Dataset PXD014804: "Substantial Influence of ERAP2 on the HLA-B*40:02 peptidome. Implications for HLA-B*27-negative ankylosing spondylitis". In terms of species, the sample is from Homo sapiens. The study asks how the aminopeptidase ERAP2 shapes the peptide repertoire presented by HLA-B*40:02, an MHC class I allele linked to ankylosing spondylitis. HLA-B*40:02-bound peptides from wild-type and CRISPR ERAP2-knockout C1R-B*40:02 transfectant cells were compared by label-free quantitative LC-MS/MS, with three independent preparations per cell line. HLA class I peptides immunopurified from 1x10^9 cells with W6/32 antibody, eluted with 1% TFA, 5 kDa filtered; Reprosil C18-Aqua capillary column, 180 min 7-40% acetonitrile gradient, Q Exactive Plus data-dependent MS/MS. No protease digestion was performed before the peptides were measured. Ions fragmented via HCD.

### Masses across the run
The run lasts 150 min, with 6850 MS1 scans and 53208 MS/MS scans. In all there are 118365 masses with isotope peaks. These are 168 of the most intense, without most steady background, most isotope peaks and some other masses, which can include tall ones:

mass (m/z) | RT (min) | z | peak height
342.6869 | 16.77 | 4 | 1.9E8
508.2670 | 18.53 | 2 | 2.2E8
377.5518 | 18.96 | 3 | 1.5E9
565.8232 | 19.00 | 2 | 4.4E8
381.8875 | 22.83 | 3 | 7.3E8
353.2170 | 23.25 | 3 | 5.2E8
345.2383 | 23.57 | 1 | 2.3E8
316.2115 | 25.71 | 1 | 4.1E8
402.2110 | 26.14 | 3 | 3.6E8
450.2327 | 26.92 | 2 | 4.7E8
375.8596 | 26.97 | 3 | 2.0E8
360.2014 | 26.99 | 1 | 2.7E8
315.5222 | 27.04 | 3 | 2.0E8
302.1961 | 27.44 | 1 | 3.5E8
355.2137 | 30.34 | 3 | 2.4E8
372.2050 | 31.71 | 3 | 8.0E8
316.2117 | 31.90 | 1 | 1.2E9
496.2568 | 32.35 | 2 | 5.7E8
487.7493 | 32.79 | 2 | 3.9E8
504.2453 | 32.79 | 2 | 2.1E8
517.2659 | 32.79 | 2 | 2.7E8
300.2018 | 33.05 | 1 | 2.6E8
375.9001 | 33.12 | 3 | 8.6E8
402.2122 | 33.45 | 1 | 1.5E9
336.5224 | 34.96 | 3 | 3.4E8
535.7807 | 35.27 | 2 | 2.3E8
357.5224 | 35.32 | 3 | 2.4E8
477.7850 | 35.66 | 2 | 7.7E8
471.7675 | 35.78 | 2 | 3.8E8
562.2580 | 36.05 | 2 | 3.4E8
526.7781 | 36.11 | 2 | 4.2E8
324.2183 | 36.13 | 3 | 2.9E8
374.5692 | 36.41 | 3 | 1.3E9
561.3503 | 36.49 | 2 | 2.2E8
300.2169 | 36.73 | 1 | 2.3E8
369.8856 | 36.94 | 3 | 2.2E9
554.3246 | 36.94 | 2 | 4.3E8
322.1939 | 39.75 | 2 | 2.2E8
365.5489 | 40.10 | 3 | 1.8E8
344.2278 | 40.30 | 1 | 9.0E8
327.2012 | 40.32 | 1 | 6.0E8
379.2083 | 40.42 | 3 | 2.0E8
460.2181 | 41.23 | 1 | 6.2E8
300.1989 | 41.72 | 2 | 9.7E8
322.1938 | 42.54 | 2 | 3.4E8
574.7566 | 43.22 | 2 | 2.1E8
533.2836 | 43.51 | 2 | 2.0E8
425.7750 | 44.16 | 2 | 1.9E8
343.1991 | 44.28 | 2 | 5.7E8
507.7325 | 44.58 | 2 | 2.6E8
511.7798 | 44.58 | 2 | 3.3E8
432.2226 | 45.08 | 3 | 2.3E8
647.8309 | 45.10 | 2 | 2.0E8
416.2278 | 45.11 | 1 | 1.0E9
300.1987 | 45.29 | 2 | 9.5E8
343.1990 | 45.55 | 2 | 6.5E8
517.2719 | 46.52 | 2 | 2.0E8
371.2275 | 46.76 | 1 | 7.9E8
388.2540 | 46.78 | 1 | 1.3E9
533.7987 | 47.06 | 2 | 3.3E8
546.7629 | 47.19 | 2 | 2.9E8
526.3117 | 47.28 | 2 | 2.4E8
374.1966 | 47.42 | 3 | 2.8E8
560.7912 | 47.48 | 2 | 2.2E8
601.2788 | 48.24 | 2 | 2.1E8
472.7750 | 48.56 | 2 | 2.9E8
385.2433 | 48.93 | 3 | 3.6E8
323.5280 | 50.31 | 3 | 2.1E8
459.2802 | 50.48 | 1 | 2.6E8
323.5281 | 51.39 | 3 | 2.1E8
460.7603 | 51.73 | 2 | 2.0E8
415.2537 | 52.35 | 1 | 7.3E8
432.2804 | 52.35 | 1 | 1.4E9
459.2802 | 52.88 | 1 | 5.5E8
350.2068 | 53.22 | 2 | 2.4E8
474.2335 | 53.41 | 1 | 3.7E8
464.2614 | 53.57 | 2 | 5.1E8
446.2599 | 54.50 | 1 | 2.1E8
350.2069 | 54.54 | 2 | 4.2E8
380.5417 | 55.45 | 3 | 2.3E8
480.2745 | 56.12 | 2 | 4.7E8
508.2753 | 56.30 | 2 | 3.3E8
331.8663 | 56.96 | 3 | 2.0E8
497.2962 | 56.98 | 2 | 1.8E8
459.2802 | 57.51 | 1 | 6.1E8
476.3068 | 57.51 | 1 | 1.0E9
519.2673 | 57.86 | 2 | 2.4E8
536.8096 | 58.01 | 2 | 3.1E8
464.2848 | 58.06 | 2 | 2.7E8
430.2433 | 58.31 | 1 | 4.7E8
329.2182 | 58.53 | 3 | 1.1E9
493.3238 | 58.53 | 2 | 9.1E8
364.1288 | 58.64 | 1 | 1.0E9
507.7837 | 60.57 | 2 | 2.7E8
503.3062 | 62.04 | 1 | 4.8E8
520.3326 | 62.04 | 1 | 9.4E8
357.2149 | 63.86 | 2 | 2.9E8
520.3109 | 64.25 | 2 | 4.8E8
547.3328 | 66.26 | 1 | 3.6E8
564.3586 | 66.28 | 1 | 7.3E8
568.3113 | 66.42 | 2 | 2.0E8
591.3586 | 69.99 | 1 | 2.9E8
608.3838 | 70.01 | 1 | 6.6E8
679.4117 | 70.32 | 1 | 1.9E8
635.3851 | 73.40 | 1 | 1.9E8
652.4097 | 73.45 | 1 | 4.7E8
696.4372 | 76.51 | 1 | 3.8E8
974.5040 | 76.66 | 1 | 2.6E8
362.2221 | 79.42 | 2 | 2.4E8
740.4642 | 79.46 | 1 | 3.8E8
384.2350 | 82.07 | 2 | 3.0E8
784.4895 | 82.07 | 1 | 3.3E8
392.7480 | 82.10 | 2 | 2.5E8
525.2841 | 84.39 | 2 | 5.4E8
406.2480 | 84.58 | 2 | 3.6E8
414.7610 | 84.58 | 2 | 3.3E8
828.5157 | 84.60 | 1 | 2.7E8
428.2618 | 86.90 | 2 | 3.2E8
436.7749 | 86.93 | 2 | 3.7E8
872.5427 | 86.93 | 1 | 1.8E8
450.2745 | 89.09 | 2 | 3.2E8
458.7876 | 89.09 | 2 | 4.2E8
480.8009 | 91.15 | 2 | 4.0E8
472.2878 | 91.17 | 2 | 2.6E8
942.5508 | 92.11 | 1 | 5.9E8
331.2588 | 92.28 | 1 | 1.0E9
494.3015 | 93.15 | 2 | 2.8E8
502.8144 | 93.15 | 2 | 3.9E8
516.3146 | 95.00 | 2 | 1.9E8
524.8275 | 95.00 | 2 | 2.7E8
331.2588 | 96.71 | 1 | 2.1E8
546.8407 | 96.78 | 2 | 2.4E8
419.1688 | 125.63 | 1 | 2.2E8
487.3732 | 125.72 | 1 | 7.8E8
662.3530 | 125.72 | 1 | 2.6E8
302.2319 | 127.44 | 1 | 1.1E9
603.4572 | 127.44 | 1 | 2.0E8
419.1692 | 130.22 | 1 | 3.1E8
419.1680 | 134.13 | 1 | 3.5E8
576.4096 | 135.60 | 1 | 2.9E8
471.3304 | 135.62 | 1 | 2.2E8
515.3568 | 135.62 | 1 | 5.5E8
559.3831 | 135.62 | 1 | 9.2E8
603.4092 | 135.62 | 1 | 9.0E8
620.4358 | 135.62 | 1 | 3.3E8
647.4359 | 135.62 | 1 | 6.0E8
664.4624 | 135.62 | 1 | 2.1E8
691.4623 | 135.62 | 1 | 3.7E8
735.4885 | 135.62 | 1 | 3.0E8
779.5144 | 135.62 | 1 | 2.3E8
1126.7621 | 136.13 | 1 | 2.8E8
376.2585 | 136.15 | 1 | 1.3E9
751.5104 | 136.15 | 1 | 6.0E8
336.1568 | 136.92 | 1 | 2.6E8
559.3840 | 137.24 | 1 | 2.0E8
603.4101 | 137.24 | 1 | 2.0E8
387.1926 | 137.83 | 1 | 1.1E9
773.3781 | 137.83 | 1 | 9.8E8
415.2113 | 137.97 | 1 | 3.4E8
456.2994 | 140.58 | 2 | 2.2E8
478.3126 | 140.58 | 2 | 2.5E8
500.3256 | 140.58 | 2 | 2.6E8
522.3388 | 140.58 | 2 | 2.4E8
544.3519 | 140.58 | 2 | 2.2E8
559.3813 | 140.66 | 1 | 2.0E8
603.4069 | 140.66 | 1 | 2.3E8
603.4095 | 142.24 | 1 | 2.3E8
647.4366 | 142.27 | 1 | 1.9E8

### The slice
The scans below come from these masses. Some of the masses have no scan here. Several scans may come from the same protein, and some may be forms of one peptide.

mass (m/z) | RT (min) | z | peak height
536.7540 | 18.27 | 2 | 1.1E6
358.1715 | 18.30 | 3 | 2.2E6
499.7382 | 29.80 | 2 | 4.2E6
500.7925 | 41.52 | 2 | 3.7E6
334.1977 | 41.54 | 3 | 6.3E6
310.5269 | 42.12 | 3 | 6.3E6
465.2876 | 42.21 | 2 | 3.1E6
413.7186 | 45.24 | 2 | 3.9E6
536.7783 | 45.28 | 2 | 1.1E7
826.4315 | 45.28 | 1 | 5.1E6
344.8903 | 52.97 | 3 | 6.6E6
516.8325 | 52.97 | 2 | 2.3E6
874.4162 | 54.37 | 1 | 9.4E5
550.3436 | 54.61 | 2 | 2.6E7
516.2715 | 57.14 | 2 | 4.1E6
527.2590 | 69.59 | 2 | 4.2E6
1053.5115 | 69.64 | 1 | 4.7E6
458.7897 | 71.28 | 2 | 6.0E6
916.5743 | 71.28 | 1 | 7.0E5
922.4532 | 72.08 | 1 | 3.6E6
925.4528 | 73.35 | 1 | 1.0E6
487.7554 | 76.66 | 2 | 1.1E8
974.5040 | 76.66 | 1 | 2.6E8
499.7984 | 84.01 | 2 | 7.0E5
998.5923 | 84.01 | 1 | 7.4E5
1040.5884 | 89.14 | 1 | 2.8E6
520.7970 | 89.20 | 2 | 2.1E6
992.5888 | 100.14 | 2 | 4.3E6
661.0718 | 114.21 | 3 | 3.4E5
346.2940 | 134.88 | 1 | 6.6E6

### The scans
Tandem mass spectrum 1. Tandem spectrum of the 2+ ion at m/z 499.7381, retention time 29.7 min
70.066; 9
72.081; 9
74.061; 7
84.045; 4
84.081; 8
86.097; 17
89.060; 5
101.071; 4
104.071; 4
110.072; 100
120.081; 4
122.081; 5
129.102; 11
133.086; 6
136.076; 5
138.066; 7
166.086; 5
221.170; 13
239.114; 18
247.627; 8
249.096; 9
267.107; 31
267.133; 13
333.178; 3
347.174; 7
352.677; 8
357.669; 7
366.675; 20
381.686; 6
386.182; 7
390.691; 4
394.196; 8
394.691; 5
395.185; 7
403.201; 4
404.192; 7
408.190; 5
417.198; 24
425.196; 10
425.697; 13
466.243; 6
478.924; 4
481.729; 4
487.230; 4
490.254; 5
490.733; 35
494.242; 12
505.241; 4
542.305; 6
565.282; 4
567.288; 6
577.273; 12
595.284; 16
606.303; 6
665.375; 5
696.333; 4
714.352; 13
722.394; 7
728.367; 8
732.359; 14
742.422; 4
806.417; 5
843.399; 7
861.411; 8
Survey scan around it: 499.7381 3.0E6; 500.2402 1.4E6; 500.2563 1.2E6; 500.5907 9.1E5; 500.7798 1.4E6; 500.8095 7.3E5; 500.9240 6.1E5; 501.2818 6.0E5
Top candidate: HEGAVTHTF [0.99]
From: Ribosomal protein S6 kinase beta-2 (RPS6KB2, Q9UBS0)
Labelled peaks: immonium H (110.072), p-H2O++ (490.733), b(2) (267.107), b(8)++ (417.198), b(7)++ (366.675), a(2) (239.114), b(6) (595.284), y(2) (267.133), y(7)-H2O (714.352), b(6)-H2O (577.273), b(2)-H2O (249.096), immonium V (72.081), y(8) (861.411), immonium T (74.061), y(3)-H2O (386.182), y(8)-H2O (843.399), y(3) (404.192), b(7)-H2O++ (357.669), a(6) (567.288), y(1) (166.086), b(8)-H2O++ (408.190), immonium F (120.081), y(4)-H2O (487.230), immonium E-H2O (84.045), y(4) (505.241)

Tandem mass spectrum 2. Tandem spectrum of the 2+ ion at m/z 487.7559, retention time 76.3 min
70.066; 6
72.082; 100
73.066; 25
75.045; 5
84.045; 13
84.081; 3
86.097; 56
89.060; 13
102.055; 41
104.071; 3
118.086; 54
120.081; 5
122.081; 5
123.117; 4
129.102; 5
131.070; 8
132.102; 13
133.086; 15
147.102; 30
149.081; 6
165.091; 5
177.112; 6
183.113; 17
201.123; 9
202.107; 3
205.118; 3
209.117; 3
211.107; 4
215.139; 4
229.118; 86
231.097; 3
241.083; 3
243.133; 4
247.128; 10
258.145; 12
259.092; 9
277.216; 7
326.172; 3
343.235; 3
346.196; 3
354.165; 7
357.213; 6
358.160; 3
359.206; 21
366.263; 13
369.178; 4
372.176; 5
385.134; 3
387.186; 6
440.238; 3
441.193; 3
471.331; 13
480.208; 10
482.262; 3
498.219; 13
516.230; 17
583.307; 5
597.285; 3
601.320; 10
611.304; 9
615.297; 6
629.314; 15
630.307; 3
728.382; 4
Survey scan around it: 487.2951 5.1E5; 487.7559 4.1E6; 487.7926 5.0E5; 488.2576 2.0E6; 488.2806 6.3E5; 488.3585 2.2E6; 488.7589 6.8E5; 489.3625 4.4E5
Top candidate: EEISGIVEV [0.99]
From: Replication protein A 14 kDa subunit (RPA3, P35244)
Labelled peaks: immonium V (72.082), y(2)-H2O (229.118), immonium L/I (86.097), y(1) (118.086), a(1) (102.055), b(5) (516.230), int(IS-H2O) (183.113), b(6) (629.314), immonium E-H2O (84.045), b(5)-H2O (498.219), int(ISG) (258.145), y(2) (247.128), a(6) (601.320), b(6)-H2O (611.304), b(2) (259.092), int(IS) (201.123), b(3)-H2O (354.165), int(SGIV) (357.213), int(EISG) (387.186), b(3) (372.176), int(EI-CO) (215.139), b(7) (728.382), int(EI) (243.133), b(2)-H2O (241.083), y(3) (346.196), b(4)-H2O (441.193), a(2) (231.097)

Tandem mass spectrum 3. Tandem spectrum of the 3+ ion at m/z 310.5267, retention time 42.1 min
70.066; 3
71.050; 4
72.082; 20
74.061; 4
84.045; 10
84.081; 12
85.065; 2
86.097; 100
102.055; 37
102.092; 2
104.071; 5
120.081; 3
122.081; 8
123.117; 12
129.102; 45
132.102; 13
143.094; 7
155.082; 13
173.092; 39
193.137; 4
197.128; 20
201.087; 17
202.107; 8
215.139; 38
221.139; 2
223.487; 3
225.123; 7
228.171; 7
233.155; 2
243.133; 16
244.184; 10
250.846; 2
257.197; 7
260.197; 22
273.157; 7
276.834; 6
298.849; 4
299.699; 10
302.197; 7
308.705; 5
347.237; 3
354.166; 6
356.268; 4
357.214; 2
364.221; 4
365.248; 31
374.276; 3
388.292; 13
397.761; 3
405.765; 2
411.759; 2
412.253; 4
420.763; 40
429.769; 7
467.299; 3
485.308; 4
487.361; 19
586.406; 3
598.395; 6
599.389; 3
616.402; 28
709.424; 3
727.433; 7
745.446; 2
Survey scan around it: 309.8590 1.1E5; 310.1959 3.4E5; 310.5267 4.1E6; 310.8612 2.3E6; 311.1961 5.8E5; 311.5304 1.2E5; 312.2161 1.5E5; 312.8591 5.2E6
Top candidate: AELEVKKL [0.99]
From: SLAIN motif-containing protein 1 (SLAIN1, Q8ND83)
Labelled peaks: immonium L/I (86.097), y(7)-H2O++ (420.763), a(2) (173.092), int(EL-CO) (215.139), immonium E (102.055), y(6)++ (365.248), y(5) (616.402), y(2) (260.197), immonium V (72.082), y(4) (487.361), b(2) (201.087), int(EL) (243.133), y(1) (132.102), y(3) (388.292), immonium K-NH3 (84.081), immonium E-H2O (84.045), y(5)-H2O++ (299.699), y(4)++ (244.184), int(KK) (257.197), int(EL-H2O) (225.123), y(7)++ (429.769), int(VK) (228.171), y(5)-H2O (598.395), y(5)++ (308.705), int(EVKK) (485.308), int(VKK) (356.268), int(EVK) (357.214)

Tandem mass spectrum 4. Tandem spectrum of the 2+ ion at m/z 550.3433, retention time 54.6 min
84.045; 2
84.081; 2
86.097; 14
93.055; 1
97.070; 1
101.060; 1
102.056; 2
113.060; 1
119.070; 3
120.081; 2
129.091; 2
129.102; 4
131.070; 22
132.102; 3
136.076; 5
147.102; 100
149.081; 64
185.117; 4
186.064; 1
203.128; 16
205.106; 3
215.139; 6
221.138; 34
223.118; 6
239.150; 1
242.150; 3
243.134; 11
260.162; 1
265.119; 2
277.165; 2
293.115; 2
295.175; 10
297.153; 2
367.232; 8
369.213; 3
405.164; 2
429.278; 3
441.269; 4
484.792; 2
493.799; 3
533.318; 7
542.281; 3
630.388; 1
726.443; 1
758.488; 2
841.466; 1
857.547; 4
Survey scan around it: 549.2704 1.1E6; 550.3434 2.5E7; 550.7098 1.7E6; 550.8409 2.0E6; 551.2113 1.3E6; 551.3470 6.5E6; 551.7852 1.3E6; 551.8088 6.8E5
Top candidate: LEVKKLQEL [0.90]
From: SLAIN motif-containing protein 1 (SLAIN1, Q8ND83)
Labelled peaks: immonium L/I (86.097), b(2) (243.134), a(2) (215.139), y(7) (857.547), y(1) (132.102), y(8)++ (493.799), y(7)++ (429.278), b(8)++ (484.792), immonium E (102.056), y(6) (758.488), immonium E-H2O (84.045), immonium K-NH3 (84.081), y(5) (630.388)

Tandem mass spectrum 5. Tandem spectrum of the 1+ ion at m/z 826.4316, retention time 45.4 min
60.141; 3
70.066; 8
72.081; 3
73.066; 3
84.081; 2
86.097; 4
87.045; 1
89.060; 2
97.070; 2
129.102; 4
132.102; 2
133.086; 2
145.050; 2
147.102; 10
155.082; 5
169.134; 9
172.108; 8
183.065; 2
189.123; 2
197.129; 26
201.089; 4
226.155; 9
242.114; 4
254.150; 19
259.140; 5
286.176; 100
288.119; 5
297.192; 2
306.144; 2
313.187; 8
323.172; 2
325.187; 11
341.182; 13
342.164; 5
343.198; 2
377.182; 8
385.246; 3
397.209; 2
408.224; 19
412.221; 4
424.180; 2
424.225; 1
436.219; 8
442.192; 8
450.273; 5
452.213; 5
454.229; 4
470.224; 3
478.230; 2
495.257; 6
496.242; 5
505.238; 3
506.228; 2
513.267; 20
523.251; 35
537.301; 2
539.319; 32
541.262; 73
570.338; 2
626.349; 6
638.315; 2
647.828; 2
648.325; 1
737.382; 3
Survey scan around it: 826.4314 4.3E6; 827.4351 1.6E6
Top candidate: AESPGVPVA [0.98]
From: Xylosyltransferase 2 (XYLT2, Q9H1B5)
Labelled peaks: y(3) (286.176), b(6) (541.262), b(6)-H2O (523.251), y(6) (539.319), int(VP) (197.129), a(6) (513.267), int(PGV) (254.150), int(SPGV) (341.182), int(VP-CO) (169.134), b(5) (442.192), immonium P (70.066), y(7) (626.349), b(3) (288.119), int(PGVPV) (450.273), int(PG) (155.082), int(SPG) (242.114), b(2) (201.089), b(8) (737.382), y(4) (385.246), immonium V (72.081), b(7) (638.315), y(2) (189.123), b(5)-H2O (424.180)

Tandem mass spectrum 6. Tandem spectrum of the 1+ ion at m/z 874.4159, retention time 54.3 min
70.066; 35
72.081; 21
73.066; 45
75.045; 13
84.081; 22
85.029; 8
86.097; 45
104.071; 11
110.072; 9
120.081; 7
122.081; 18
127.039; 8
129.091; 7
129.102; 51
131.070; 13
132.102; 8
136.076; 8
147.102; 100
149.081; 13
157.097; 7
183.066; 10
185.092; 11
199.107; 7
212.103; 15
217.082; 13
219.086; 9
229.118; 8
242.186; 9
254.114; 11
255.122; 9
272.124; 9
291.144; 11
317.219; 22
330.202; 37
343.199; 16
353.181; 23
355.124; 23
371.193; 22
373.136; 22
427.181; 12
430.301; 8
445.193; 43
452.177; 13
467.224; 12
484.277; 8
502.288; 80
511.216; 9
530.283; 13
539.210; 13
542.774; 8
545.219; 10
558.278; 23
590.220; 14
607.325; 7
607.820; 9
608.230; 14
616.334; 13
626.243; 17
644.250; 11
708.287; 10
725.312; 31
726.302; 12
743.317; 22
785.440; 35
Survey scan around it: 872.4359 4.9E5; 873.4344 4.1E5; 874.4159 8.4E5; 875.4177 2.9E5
Top candidate: EENPSSVL [0.99]
From: Glucocorticoid receptor (NR3C1, P04150)
Labelled peaks: y(5) (502.288), immonium L/I (86.097), immonium P (70.066), b(7)-H2O (725.312), int(PSSV) (371.193), b(3) (373.136), b(7) (743.317), immonium V (72.081), b(6)-H2O (626.243), y(6) (616.334), b(4)-H2O (452.177), b(5)-H2O (539.210), b(7)-NH3 (726.302), b(6) (644.250), int(PSS-H2O) (254.114), int(PSS) (272.124), y(1) (132.102), y(5)-H2O (484.277)

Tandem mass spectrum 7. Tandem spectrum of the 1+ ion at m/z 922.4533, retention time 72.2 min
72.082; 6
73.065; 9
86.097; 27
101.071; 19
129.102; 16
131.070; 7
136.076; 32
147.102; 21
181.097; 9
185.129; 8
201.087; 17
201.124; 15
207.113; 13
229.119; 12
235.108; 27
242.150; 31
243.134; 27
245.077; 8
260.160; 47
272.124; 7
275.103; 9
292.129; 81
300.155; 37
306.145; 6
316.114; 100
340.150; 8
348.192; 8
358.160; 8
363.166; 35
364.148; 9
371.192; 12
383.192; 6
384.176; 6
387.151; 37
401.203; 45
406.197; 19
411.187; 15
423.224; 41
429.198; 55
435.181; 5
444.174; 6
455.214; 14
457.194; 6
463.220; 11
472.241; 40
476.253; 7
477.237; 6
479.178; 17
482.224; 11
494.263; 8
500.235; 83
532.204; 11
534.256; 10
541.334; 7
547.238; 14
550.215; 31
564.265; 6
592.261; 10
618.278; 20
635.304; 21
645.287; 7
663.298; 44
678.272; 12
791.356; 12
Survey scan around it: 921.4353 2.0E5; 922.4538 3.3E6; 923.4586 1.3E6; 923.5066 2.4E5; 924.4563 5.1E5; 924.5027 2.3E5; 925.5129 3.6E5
Top candidate: AEDIAYQL [0.75]; else GEELAYQL [0.25]
From: Prohibitin 1 (PHB1, P35232), if the peptide is right
Labelled peaks (first sequence): b(3) (316.114), b(5) (500.235), b(4) (429.198), y(2) (260.160), a(4) (401.203), b(6) (663.298), y(3) (423.224), a(5) (472.241), int(DIA) (300.155), int(AYQ) (363.166), immonium Y (136.076), y(2)-H2O (242.150), immonium L/I (86.097), a(6) (635.304), immonium Q (101.071), b(2) (201.087), b(4)-H2O (411.187), b(7) (791.356), b(5)-H2O (482.224), int(DIAY) (463.220), y(4) (494.263), int(IAY) (348.192), int(EDI-H2O) (340.150), int(EDI) (358.160), y(4)-H2O (476.253), b(6)-H2O (645.287), y(4)-NH3 (477.237)

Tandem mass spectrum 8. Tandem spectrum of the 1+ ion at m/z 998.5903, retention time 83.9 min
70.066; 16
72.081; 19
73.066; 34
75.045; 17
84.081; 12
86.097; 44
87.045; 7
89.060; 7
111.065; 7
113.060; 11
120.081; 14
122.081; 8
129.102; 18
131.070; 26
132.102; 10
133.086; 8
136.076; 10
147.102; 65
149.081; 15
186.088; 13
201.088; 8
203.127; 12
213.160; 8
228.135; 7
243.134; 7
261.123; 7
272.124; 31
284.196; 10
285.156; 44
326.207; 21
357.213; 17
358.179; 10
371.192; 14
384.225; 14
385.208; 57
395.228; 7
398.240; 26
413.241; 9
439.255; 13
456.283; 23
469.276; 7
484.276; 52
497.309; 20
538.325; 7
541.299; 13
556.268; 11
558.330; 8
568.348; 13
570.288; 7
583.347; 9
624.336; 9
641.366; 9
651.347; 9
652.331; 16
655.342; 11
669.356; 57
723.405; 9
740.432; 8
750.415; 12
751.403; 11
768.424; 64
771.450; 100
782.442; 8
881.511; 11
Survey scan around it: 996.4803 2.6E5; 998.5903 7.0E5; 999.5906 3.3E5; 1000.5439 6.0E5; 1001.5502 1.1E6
Top candidate: AEALVGQVLV [0.99]
From: Conserved oligomeric Golgi complex subunit 2 (COG2, Q14746)
Labelled peaks: b(8) (768.424), b(4) (385.208), b(7) (669.356), b(5) (484.276), int(VGQ) (285.156), immonium L/I (86.097), b(3) (272.124), int(LVGQ) (398.240), a(5) (456.283), immonium V (72.081), a(4) (357.213), b(7)-NH3 (652.331), int(VGQV) (384.225), b(6) (541.299), b(8)-H2O (750.415), b(8)-NH3 (751.403), b(9) (881.511), int(ALV) (284.196), b(7)-H2O (651.347), int(EALV) (413.241), a(7) (641.366), a(8) (740.432), b(2) (201.088), y(2)-H2O (213.160)

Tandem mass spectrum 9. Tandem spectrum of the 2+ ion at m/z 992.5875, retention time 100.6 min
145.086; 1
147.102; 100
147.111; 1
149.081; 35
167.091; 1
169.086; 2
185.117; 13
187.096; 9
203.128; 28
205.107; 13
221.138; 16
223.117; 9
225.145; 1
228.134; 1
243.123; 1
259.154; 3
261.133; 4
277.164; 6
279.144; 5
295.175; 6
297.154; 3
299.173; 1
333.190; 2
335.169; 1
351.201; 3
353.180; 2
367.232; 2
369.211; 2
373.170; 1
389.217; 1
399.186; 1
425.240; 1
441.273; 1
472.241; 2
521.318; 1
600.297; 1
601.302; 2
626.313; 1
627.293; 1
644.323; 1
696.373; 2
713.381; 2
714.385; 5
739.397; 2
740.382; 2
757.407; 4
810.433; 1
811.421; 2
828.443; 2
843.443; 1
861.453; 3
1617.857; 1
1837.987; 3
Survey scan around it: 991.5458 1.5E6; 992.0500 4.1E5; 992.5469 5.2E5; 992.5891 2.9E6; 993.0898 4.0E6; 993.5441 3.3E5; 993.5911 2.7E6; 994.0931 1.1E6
Top candidate: no reliable match

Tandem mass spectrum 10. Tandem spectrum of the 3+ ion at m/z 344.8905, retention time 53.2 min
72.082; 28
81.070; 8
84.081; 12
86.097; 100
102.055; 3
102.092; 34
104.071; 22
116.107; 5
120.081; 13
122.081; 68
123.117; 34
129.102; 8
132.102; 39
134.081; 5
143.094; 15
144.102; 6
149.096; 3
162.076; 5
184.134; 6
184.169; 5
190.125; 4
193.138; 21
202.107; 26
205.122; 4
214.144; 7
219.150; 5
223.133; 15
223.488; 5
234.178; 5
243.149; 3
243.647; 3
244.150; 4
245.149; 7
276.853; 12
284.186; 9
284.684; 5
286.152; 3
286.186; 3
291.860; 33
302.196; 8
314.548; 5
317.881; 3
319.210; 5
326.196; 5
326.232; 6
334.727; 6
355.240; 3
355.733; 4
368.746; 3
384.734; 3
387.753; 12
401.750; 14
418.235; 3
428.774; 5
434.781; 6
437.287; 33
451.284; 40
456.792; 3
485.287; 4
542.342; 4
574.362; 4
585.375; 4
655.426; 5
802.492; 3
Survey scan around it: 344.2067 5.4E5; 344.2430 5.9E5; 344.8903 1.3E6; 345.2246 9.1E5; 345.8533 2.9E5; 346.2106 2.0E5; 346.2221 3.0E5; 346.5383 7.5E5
Top candidate: REKKLFVI [0.98]
From: Probable U3 small nucleolar RNA-associated protein 11 (UTP11, Q9Y3A2)
Labelled peaks: immonium L/I (86.097), b(7)++ (451.284), y(1) (132.102), immonium V (72.082), b(6)++ (401.750), immonium F (120.081), immonium K-NH3 (84.081), b(5)-H2O++ (319.210), b(5) (655.426), b(4) (542.342), immonium E (102.055), b(6) (802.492), b(2) (286.152)

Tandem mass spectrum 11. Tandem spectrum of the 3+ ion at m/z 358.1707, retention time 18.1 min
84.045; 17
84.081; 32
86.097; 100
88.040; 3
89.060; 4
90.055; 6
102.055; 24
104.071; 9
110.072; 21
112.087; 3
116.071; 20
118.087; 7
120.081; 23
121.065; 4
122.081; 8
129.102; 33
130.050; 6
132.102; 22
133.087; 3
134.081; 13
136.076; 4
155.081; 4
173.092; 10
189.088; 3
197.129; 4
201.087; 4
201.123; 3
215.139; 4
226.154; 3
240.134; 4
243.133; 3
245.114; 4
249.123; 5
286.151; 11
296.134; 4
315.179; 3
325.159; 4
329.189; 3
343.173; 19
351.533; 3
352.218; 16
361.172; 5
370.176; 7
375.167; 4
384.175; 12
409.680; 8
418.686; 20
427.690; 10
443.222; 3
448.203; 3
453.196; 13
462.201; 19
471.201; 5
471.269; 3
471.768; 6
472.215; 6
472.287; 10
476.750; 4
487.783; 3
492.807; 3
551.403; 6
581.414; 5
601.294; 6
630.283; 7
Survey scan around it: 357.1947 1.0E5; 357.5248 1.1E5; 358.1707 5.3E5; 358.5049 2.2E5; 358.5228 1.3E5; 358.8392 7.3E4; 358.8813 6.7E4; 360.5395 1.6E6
Top candidate: REGEGTHSSL [0.99]
From: Break repair meiotic recombinase recruitment factor 1 (BRME1, Q0VDD7)
Labelled peaks: immonium L/I (86.097), immonium E (102.055), y(1) (132.102), immonium H (110.072), b(8)-H2O++ (418.686), b(9)-H2O++ (462.201), b(3) (343.173), immonium E-H2O (84.045), b(7)++ (384.175), b(2) (286.151), b(8)++ (427.690), b(6) (630.283), b(4) (472.215), y(6) (601.294), b(7)-H2O++ (375.167), b(3)-H2O (325.159), int(GTH) (296.134), y(4) (443.222), immonium R-NH3 (112.087), y(2)-H2O (201.123), a(3) (315.179)

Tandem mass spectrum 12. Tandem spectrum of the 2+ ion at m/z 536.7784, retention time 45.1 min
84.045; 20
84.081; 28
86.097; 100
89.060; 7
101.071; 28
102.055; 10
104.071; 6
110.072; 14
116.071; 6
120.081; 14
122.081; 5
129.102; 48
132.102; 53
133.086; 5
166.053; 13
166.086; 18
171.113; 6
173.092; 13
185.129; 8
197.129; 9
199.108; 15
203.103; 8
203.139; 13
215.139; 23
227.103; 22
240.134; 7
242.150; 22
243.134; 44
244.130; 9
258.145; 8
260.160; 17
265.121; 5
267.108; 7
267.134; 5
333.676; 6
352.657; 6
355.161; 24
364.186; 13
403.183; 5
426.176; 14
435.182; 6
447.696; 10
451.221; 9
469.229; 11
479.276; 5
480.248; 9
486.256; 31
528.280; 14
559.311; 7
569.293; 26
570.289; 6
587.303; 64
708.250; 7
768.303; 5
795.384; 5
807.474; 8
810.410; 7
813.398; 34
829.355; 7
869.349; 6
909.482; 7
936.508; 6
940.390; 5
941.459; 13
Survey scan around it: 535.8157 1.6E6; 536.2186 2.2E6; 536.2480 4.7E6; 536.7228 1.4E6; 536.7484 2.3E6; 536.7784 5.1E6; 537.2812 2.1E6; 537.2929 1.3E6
Top candidate: KEEVTPEQL [0.99]
From: Probable U3 small nucleolar RNA-associated protein 11 (UTP11, Q9Y3A2)
Labelled peaks: immonium L/I (86.097), b(5) (587.303), y(1) (132.102), y(2)-NH3 (243.134), b(7) (813.398), b(4) (486.256), immonium K-NH3 (84.081), immonium Q (101.071), b(5)-H2O (569.293), int(PEQ) (355.161), y(2)-H2O (242.150), int(PE) (227.103), immonium E-H2O (84.045), y(2) (260.160), int(TP) (199.108), b(8) (941.459), b(4)-NH3 (469.229), immonium E (102.055), b(2) (258.145), b(2)-H2O (240.134), a(5) (559.311), b(6)-H2O++ (333.676), int(TP-CO) (171.113), b(7)-H2O (795.384)

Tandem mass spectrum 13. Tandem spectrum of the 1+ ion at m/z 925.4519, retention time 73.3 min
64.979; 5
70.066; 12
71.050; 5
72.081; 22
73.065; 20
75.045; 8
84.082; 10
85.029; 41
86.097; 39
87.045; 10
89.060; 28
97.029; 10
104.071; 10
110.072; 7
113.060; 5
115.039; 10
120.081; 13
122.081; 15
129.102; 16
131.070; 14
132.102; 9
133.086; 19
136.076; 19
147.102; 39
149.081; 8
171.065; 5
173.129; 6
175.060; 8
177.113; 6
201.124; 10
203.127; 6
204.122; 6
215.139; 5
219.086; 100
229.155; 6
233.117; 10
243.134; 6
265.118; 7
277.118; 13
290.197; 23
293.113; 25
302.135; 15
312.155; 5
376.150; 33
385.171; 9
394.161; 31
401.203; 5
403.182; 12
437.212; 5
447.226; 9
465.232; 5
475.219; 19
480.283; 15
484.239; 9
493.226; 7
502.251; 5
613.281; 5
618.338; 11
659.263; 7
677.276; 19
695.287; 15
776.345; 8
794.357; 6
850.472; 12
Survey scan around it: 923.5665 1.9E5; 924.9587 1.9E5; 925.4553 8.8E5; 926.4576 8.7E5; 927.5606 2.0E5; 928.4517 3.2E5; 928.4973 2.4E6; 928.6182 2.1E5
Top candidate: YETVSDVL [0.98]
From: Conserved oligomeric Golgi complex subunit 2 (COG2, Q14746)
Labelled peaks: immonium L/I (86.097), b(3) (394.161), b(2) (293.113), immonium V (72.081), immonium Y (136.076), b(4)-H2O (475.219), b(6)-H2O (677.276), int(VSD) (302.135), b(6) (695.287), int(TVSD) (403.182), y(1) (132.102), b(7)-H2O (776.345), a(2) (265.118), b(4) (493.226), b(7) (794.357), a(4) (465.232), int(VSDV) (401.203)

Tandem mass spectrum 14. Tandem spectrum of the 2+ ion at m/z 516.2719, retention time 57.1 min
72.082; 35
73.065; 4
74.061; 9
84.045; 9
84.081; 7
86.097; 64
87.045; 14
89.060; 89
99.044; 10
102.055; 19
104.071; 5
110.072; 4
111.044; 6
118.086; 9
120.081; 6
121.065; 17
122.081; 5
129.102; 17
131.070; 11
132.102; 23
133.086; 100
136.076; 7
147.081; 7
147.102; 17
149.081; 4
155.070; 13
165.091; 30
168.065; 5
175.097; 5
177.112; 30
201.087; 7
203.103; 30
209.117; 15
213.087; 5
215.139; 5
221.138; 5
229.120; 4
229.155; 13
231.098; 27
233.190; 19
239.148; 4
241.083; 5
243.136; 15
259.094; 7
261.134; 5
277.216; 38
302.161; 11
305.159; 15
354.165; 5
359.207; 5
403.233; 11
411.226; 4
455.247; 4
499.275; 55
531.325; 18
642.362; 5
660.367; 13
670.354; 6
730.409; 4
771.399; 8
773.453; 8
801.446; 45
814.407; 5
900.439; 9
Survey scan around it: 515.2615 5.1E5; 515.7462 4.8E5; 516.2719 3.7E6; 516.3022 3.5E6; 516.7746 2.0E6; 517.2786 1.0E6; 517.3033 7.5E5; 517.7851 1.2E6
Top candidate: TEAERLAEL [0.95]
From: Lys-63-specific deubiquitinase BRCC36 (BRCC3, P46736)
Labelled peaks: immonium L/I (86.097), y(7) (801.446), a(2) (203.103), b(2) (231.098), y(1) (132.102), immonium E (102.055), y(2)-H2O (243.136), immonium E-H2O (84.045), b(8) (900.439), a(1) (74.061), b(7) (771.399), b(2)-H2O (213.087), y(6) (730.409)

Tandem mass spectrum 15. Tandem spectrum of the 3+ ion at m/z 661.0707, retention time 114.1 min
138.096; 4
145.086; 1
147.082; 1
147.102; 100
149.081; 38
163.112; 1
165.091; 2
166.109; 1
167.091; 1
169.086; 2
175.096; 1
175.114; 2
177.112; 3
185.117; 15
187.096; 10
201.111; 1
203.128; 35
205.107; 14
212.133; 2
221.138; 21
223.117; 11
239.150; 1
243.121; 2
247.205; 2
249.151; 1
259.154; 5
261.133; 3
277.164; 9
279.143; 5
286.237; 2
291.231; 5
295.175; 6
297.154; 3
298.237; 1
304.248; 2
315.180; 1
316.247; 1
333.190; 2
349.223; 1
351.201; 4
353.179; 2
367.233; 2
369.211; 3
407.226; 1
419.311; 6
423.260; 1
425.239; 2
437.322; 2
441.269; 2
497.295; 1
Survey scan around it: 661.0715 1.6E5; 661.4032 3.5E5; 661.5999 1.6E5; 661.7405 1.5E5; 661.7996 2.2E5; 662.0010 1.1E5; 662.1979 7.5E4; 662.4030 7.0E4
Top candidate: none found

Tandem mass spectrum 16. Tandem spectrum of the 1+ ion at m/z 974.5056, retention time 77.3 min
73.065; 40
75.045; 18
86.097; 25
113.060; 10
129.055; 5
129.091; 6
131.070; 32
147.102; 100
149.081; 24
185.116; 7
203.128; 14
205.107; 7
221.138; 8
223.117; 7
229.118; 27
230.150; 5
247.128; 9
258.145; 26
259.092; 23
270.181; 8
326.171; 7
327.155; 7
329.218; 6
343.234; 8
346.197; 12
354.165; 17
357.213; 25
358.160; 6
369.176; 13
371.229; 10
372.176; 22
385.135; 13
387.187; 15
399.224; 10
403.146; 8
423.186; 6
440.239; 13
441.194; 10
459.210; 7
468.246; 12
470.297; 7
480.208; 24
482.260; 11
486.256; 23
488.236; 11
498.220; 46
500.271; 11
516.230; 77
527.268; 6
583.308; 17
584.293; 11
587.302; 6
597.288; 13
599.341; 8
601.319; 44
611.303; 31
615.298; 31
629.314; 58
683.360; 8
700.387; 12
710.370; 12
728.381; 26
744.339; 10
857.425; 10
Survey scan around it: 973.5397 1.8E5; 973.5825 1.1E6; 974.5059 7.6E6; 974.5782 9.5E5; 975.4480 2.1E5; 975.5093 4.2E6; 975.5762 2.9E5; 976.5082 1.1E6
Same neutral mass as scan 2, in a different charge state. The peaks in common include that scan's b(2), b(3), b(5), b(6), b(7), y(2) and y(3).
Top candidate: EEISGIVEV [0.99]
From: Replication protein A 14 kDa subunit (RPA3, P35244)
Labelled peaks: b(5) (516.230), b(6) (629.314), b(5)-H2O (498.220), a(6) (601.319), b(6)-H2O (611.303), y(2)-H2O (229.118), int(ISG) (258.145), b(7) (728.381), immonium L/I (86.097), int(SGIV) (357.213), b(2) (259.092), b(3) (372.176), int(EISG) (387.187), b(7)-H2O (710.370), y(3) (346.197), a(7) (700.387), a(5) (488.236), b(8) (857.425), int(ISGI) (371.229), int(GIVE) (399.224), b(4)-H2O (441.194), y(2) (247.128), int(GIV) (270.181), b(4) (459.210)

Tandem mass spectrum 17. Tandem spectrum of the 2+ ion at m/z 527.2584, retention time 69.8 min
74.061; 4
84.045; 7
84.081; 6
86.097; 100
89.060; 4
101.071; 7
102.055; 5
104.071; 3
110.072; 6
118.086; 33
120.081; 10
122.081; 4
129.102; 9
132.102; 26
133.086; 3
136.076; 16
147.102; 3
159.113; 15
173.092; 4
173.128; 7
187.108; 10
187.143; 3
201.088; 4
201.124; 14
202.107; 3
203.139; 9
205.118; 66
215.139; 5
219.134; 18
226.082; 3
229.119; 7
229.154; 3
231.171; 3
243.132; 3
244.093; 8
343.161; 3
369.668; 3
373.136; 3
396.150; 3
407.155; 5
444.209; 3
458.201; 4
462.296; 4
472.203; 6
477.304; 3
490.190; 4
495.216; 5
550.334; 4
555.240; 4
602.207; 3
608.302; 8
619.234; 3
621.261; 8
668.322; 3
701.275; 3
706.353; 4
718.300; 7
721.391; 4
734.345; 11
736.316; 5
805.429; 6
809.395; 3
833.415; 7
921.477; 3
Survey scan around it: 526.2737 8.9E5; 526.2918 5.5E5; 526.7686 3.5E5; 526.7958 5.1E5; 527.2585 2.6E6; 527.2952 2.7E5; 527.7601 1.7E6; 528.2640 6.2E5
Top candidate: VENEYTISV [0.99]
From: Phosphoinositide 3-kinase adapter protein 1 (PIK3AP1, Q6ZUJ8)
Labelled peaks: immonium L/I (86.097), y(2) (205.118), y(1) (118.086), immonium Y (136.076), a(2) (201.124), y(2)-H2O (187.108), int(EN) (244.093), b(6)-H2O (718.300), b(2) (229.119), immonium E-H2O (84.045), b(4) (472.203), b(6) (736.316), int(NEY) (407.155), immonium E (102.055), int(TI) (215.139), immonium T (74.061), int(ENE) (373.136), int(TI-CO) (187.143), a(4) (444.209), b(3) (343.161), int(EN-H2O) (226.082)

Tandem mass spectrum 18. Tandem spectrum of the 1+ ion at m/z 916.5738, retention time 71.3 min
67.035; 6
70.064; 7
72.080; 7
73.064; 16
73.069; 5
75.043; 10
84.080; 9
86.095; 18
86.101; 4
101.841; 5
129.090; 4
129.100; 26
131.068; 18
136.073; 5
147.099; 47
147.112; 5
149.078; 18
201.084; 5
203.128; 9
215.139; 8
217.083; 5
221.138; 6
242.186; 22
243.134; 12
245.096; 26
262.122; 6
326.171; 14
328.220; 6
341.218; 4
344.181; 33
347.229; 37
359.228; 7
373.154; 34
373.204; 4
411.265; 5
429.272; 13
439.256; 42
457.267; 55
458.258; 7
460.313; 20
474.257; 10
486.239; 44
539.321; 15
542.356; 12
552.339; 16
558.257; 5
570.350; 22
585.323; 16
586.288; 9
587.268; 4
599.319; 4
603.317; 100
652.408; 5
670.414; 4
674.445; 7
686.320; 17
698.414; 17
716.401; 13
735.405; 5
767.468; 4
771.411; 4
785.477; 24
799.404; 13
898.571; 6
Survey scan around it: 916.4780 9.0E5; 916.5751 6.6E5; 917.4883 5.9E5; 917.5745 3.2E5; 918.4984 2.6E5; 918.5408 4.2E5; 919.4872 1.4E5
Top candidate: LETIIKSL [0.90]; else LETIILSK [0.05]
From: Epidermal growth factor receptor substrate 15-like 1 (EPS15L1, Q9UBC2)
Labelled peaks (first sequence): b(4) (457.267), b(4)-H2O (439.256), y(3) (347.229), b(3) (344.181), b(7) (785.477), b(5) (570.350), y(4) (460.313), immonium L/I (86.095), b(5)-H2O (552.339), a(4) (429.272), a(5) (542.356), b(2) (243.134), immonium K-NH3 (84.080), a(2) (215.139), y(6) (674.445), int(TII) (328.220), b(7)-H2O (767.468)

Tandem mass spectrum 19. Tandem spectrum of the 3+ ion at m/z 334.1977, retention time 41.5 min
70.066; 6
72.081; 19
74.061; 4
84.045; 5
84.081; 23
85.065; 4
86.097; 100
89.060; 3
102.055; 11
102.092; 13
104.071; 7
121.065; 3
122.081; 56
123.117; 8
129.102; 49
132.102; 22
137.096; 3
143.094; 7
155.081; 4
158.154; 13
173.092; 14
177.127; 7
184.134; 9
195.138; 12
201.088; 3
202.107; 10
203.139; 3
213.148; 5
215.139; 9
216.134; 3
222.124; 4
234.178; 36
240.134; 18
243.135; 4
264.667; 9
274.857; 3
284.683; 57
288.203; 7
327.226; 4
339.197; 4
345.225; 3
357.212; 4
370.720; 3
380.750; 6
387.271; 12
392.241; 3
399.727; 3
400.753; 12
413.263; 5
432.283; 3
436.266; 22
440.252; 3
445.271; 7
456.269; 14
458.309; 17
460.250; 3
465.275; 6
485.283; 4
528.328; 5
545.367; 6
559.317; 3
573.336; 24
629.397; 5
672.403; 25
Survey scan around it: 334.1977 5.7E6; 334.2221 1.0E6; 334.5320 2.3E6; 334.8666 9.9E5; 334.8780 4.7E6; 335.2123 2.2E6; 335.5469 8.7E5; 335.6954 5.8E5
Top candidate: AEKVDAVRI [0.99]
From: Lys-63-specific deubiquitinase BRCC36 (BRCC3, P46736)
Labelled peaks: immonium L/I (86.097), y(6) (672.403), y(5) (573.336), immonium K-NH3 (84.081), y(1) (132.102), immonium V (72.081), y(4) (458.309), a(2) (173.092), y(8)-H2O++ (456.269), y(3) (387.271), y(7)++ (400.753), immonium E (102.055), y(2) (288.203), y(8)++ (465.275), immonium E-H2O (84.045), int(EKV) (357.212), b(2) (201.088), y(7)-NH3++ (392.241)

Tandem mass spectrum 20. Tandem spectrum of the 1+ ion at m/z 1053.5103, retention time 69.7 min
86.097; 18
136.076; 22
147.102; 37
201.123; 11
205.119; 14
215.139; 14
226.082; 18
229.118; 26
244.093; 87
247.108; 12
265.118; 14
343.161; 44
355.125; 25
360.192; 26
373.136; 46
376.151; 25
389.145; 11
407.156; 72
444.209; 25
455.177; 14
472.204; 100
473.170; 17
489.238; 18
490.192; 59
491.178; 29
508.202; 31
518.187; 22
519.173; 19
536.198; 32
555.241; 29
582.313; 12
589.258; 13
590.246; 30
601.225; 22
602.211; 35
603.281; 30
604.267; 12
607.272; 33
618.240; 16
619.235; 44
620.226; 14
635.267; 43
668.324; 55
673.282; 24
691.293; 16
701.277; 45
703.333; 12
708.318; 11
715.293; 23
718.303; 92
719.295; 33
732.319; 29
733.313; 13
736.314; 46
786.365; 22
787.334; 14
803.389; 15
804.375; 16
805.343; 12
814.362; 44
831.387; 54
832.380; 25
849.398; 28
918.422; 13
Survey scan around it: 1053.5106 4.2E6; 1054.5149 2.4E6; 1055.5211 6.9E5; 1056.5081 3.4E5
Same neutral mass as scan 17, in a different charge state and at about the same time. Recurring here: scan 17's b(2), b(3), b(4), b(6) and y(2).
Top candidate: VENEYTISV [0.99]
From: Phosphoinositide 3-kinase adapter protein 1 (PIK3AP1, Q6ZUJ8)
Labelled peaks: b(4) (472.204), b(6)-H2O (718.303), int(NEY) (407.156), b(7)-H2O (831.387), int(ENE) (373.136), b(6) (736.314), b(3) (343.161), b(5) (635.267), b(6)-NH3 (719.295), a(5) (607.272), int(ENEY) (536.198), int(NEYT) (508.202), b(7) (849.398), b(2) (229.118), int(ENE-H2O) (355.125), b(7)-NH3 (832.380), a(4) (444.209), immonium Y (136.076), immonium L/I (86.097), b(5)-NH3 (618.240), y(2) (205.119), b(4)-NH3 (455.177), b(8)-H2O (918.422), y(5) (582.313), a(2) (201.123), a(6) (708.318), int(NEY-H2O) (389.145)

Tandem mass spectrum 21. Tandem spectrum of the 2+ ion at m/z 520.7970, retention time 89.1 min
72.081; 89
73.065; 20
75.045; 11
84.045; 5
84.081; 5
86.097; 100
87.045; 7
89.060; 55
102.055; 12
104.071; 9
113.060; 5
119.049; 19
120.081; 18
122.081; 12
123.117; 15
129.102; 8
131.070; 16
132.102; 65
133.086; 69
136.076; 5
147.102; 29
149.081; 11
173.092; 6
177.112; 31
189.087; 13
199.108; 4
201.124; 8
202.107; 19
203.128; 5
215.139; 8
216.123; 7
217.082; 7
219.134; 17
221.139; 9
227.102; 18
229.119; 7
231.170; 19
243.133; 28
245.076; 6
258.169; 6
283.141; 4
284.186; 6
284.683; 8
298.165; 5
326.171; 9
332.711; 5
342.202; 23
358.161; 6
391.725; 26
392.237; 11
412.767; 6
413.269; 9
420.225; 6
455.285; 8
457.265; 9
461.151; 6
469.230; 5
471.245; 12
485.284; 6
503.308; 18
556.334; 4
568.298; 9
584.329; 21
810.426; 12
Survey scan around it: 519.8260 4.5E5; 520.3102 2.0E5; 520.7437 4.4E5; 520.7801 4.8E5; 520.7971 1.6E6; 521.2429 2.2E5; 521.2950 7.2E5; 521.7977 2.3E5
Top candidate: LEVIEPEVL [0.99]
From: Glucocorticoid receptor (NR3C1, P04150)
Labelled peaks: immonium L/I (86.097), immonium V (72.081), y(1) (132.102), b(2) (243.133), b(3) (342.202), b(5) (584.329), y(2) (231.170), int(EVIE) (471.245), immonium E (102.055), b(7) (810.426), y(4) (457.265), int(PEV) (326.171), y(5)-H2O (568.298), a(2) (215.139), b(4) (455.285), int(IEPE) (469.230), immonium E-H2O (84.045), a(5) (556.334)

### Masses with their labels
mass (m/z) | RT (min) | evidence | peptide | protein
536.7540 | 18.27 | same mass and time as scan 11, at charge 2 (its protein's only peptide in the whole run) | REGEGTHSSL | BRME1 (rests on one peptide)
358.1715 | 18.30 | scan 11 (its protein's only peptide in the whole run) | REGEGTHSSL | BRME1 (rests on one peptide)
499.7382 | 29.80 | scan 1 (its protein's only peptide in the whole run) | HEGAVTHTF | RPS6KB2 (rests on one peptide)
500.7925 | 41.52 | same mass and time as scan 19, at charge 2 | AEKVDAVRI | BRCC3
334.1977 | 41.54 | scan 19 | AEKVDAVRI | BRCC3
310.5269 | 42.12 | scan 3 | AELEVKKL | SLAIN1
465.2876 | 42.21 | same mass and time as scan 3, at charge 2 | AELEVKKL | SLAIN1
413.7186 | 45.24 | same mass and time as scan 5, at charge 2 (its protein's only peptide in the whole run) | AESPGVPVA | XYLT2 (rests on one peptide)
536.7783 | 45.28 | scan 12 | KEEVTPEQL | UTP11
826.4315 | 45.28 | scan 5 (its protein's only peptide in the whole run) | AESPGVPVA | XYLT2 (rests on one peptide)
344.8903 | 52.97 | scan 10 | REKKLFVI | UTP11
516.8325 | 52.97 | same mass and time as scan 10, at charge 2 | REKKLFVI | UTP11
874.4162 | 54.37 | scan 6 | EENPSSVL | NR3C1
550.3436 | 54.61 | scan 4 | LEVKKLQEL | SLAIN1
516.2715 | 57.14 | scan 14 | TEAERLAEL | BRCC3
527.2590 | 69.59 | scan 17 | VENEYTISV | PIK3AP1
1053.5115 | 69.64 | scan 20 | VENEYTISV | PIK3AP1
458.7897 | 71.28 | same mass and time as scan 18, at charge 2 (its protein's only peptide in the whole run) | LETIIKSL | EPS15L1 (rests on one peptide)
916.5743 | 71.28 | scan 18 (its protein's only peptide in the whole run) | LETIIKSL | EPS15L1 (rests on one peptide)
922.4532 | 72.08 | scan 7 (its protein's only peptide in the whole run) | AEDIAYQL (uncertain) | PHB1, if the peptide is right (rests on one peptide)
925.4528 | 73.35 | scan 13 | YETVSDVL | COG2
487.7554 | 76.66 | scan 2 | EEISGIVEV | RPA3
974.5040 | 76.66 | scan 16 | EEISGIVEV | RPA3
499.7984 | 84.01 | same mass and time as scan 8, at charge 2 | AEALVGQVLV | COG2
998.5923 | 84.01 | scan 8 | AEALVGQVLV | COG2
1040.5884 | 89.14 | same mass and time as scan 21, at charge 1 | LEVIEPEVL | NR3C1
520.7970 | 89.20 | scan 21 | LEVIEPEVL | NR3C1
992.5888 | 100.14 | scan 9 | unlabelled | -
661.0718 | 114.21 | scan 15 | unlabelled | -
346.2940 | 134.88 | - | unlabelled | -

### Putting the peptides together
- Scans 3 and 4: 2 peptides of SLAIN motif-containing protein 1 (SLAIN1, Q8ND83). These scans cover residues 25-35 of its 568 residues.
- Scans 6 and 21: 2 peptides of Glucocorticoid receptor (NR3C1, P04150). These scans cover residues 12-19 and 536-544 of its 777 residues.
- Scans 8 and 13: 2 peptides of Conserved oligomeric Golgi complex subunit 2 (COG2, Q14746). These scans cover residues 243-252 and 647-654 of its 738 residues.
- Scans 10 and 12: 2 peptides of Probable U3 small nucleolar RNA-associated protein 11 (UTP11, Q9Y3A2). These scans cover residues 86-94 and 208-215 of its 253 residues.
- Scans 14 and 19: 2 peptides of Lys-63-specific deubiquitinase BRCC36 (BRCC3, P46736). These scans cover residues 63-71 and 102-110 of its 316 residues.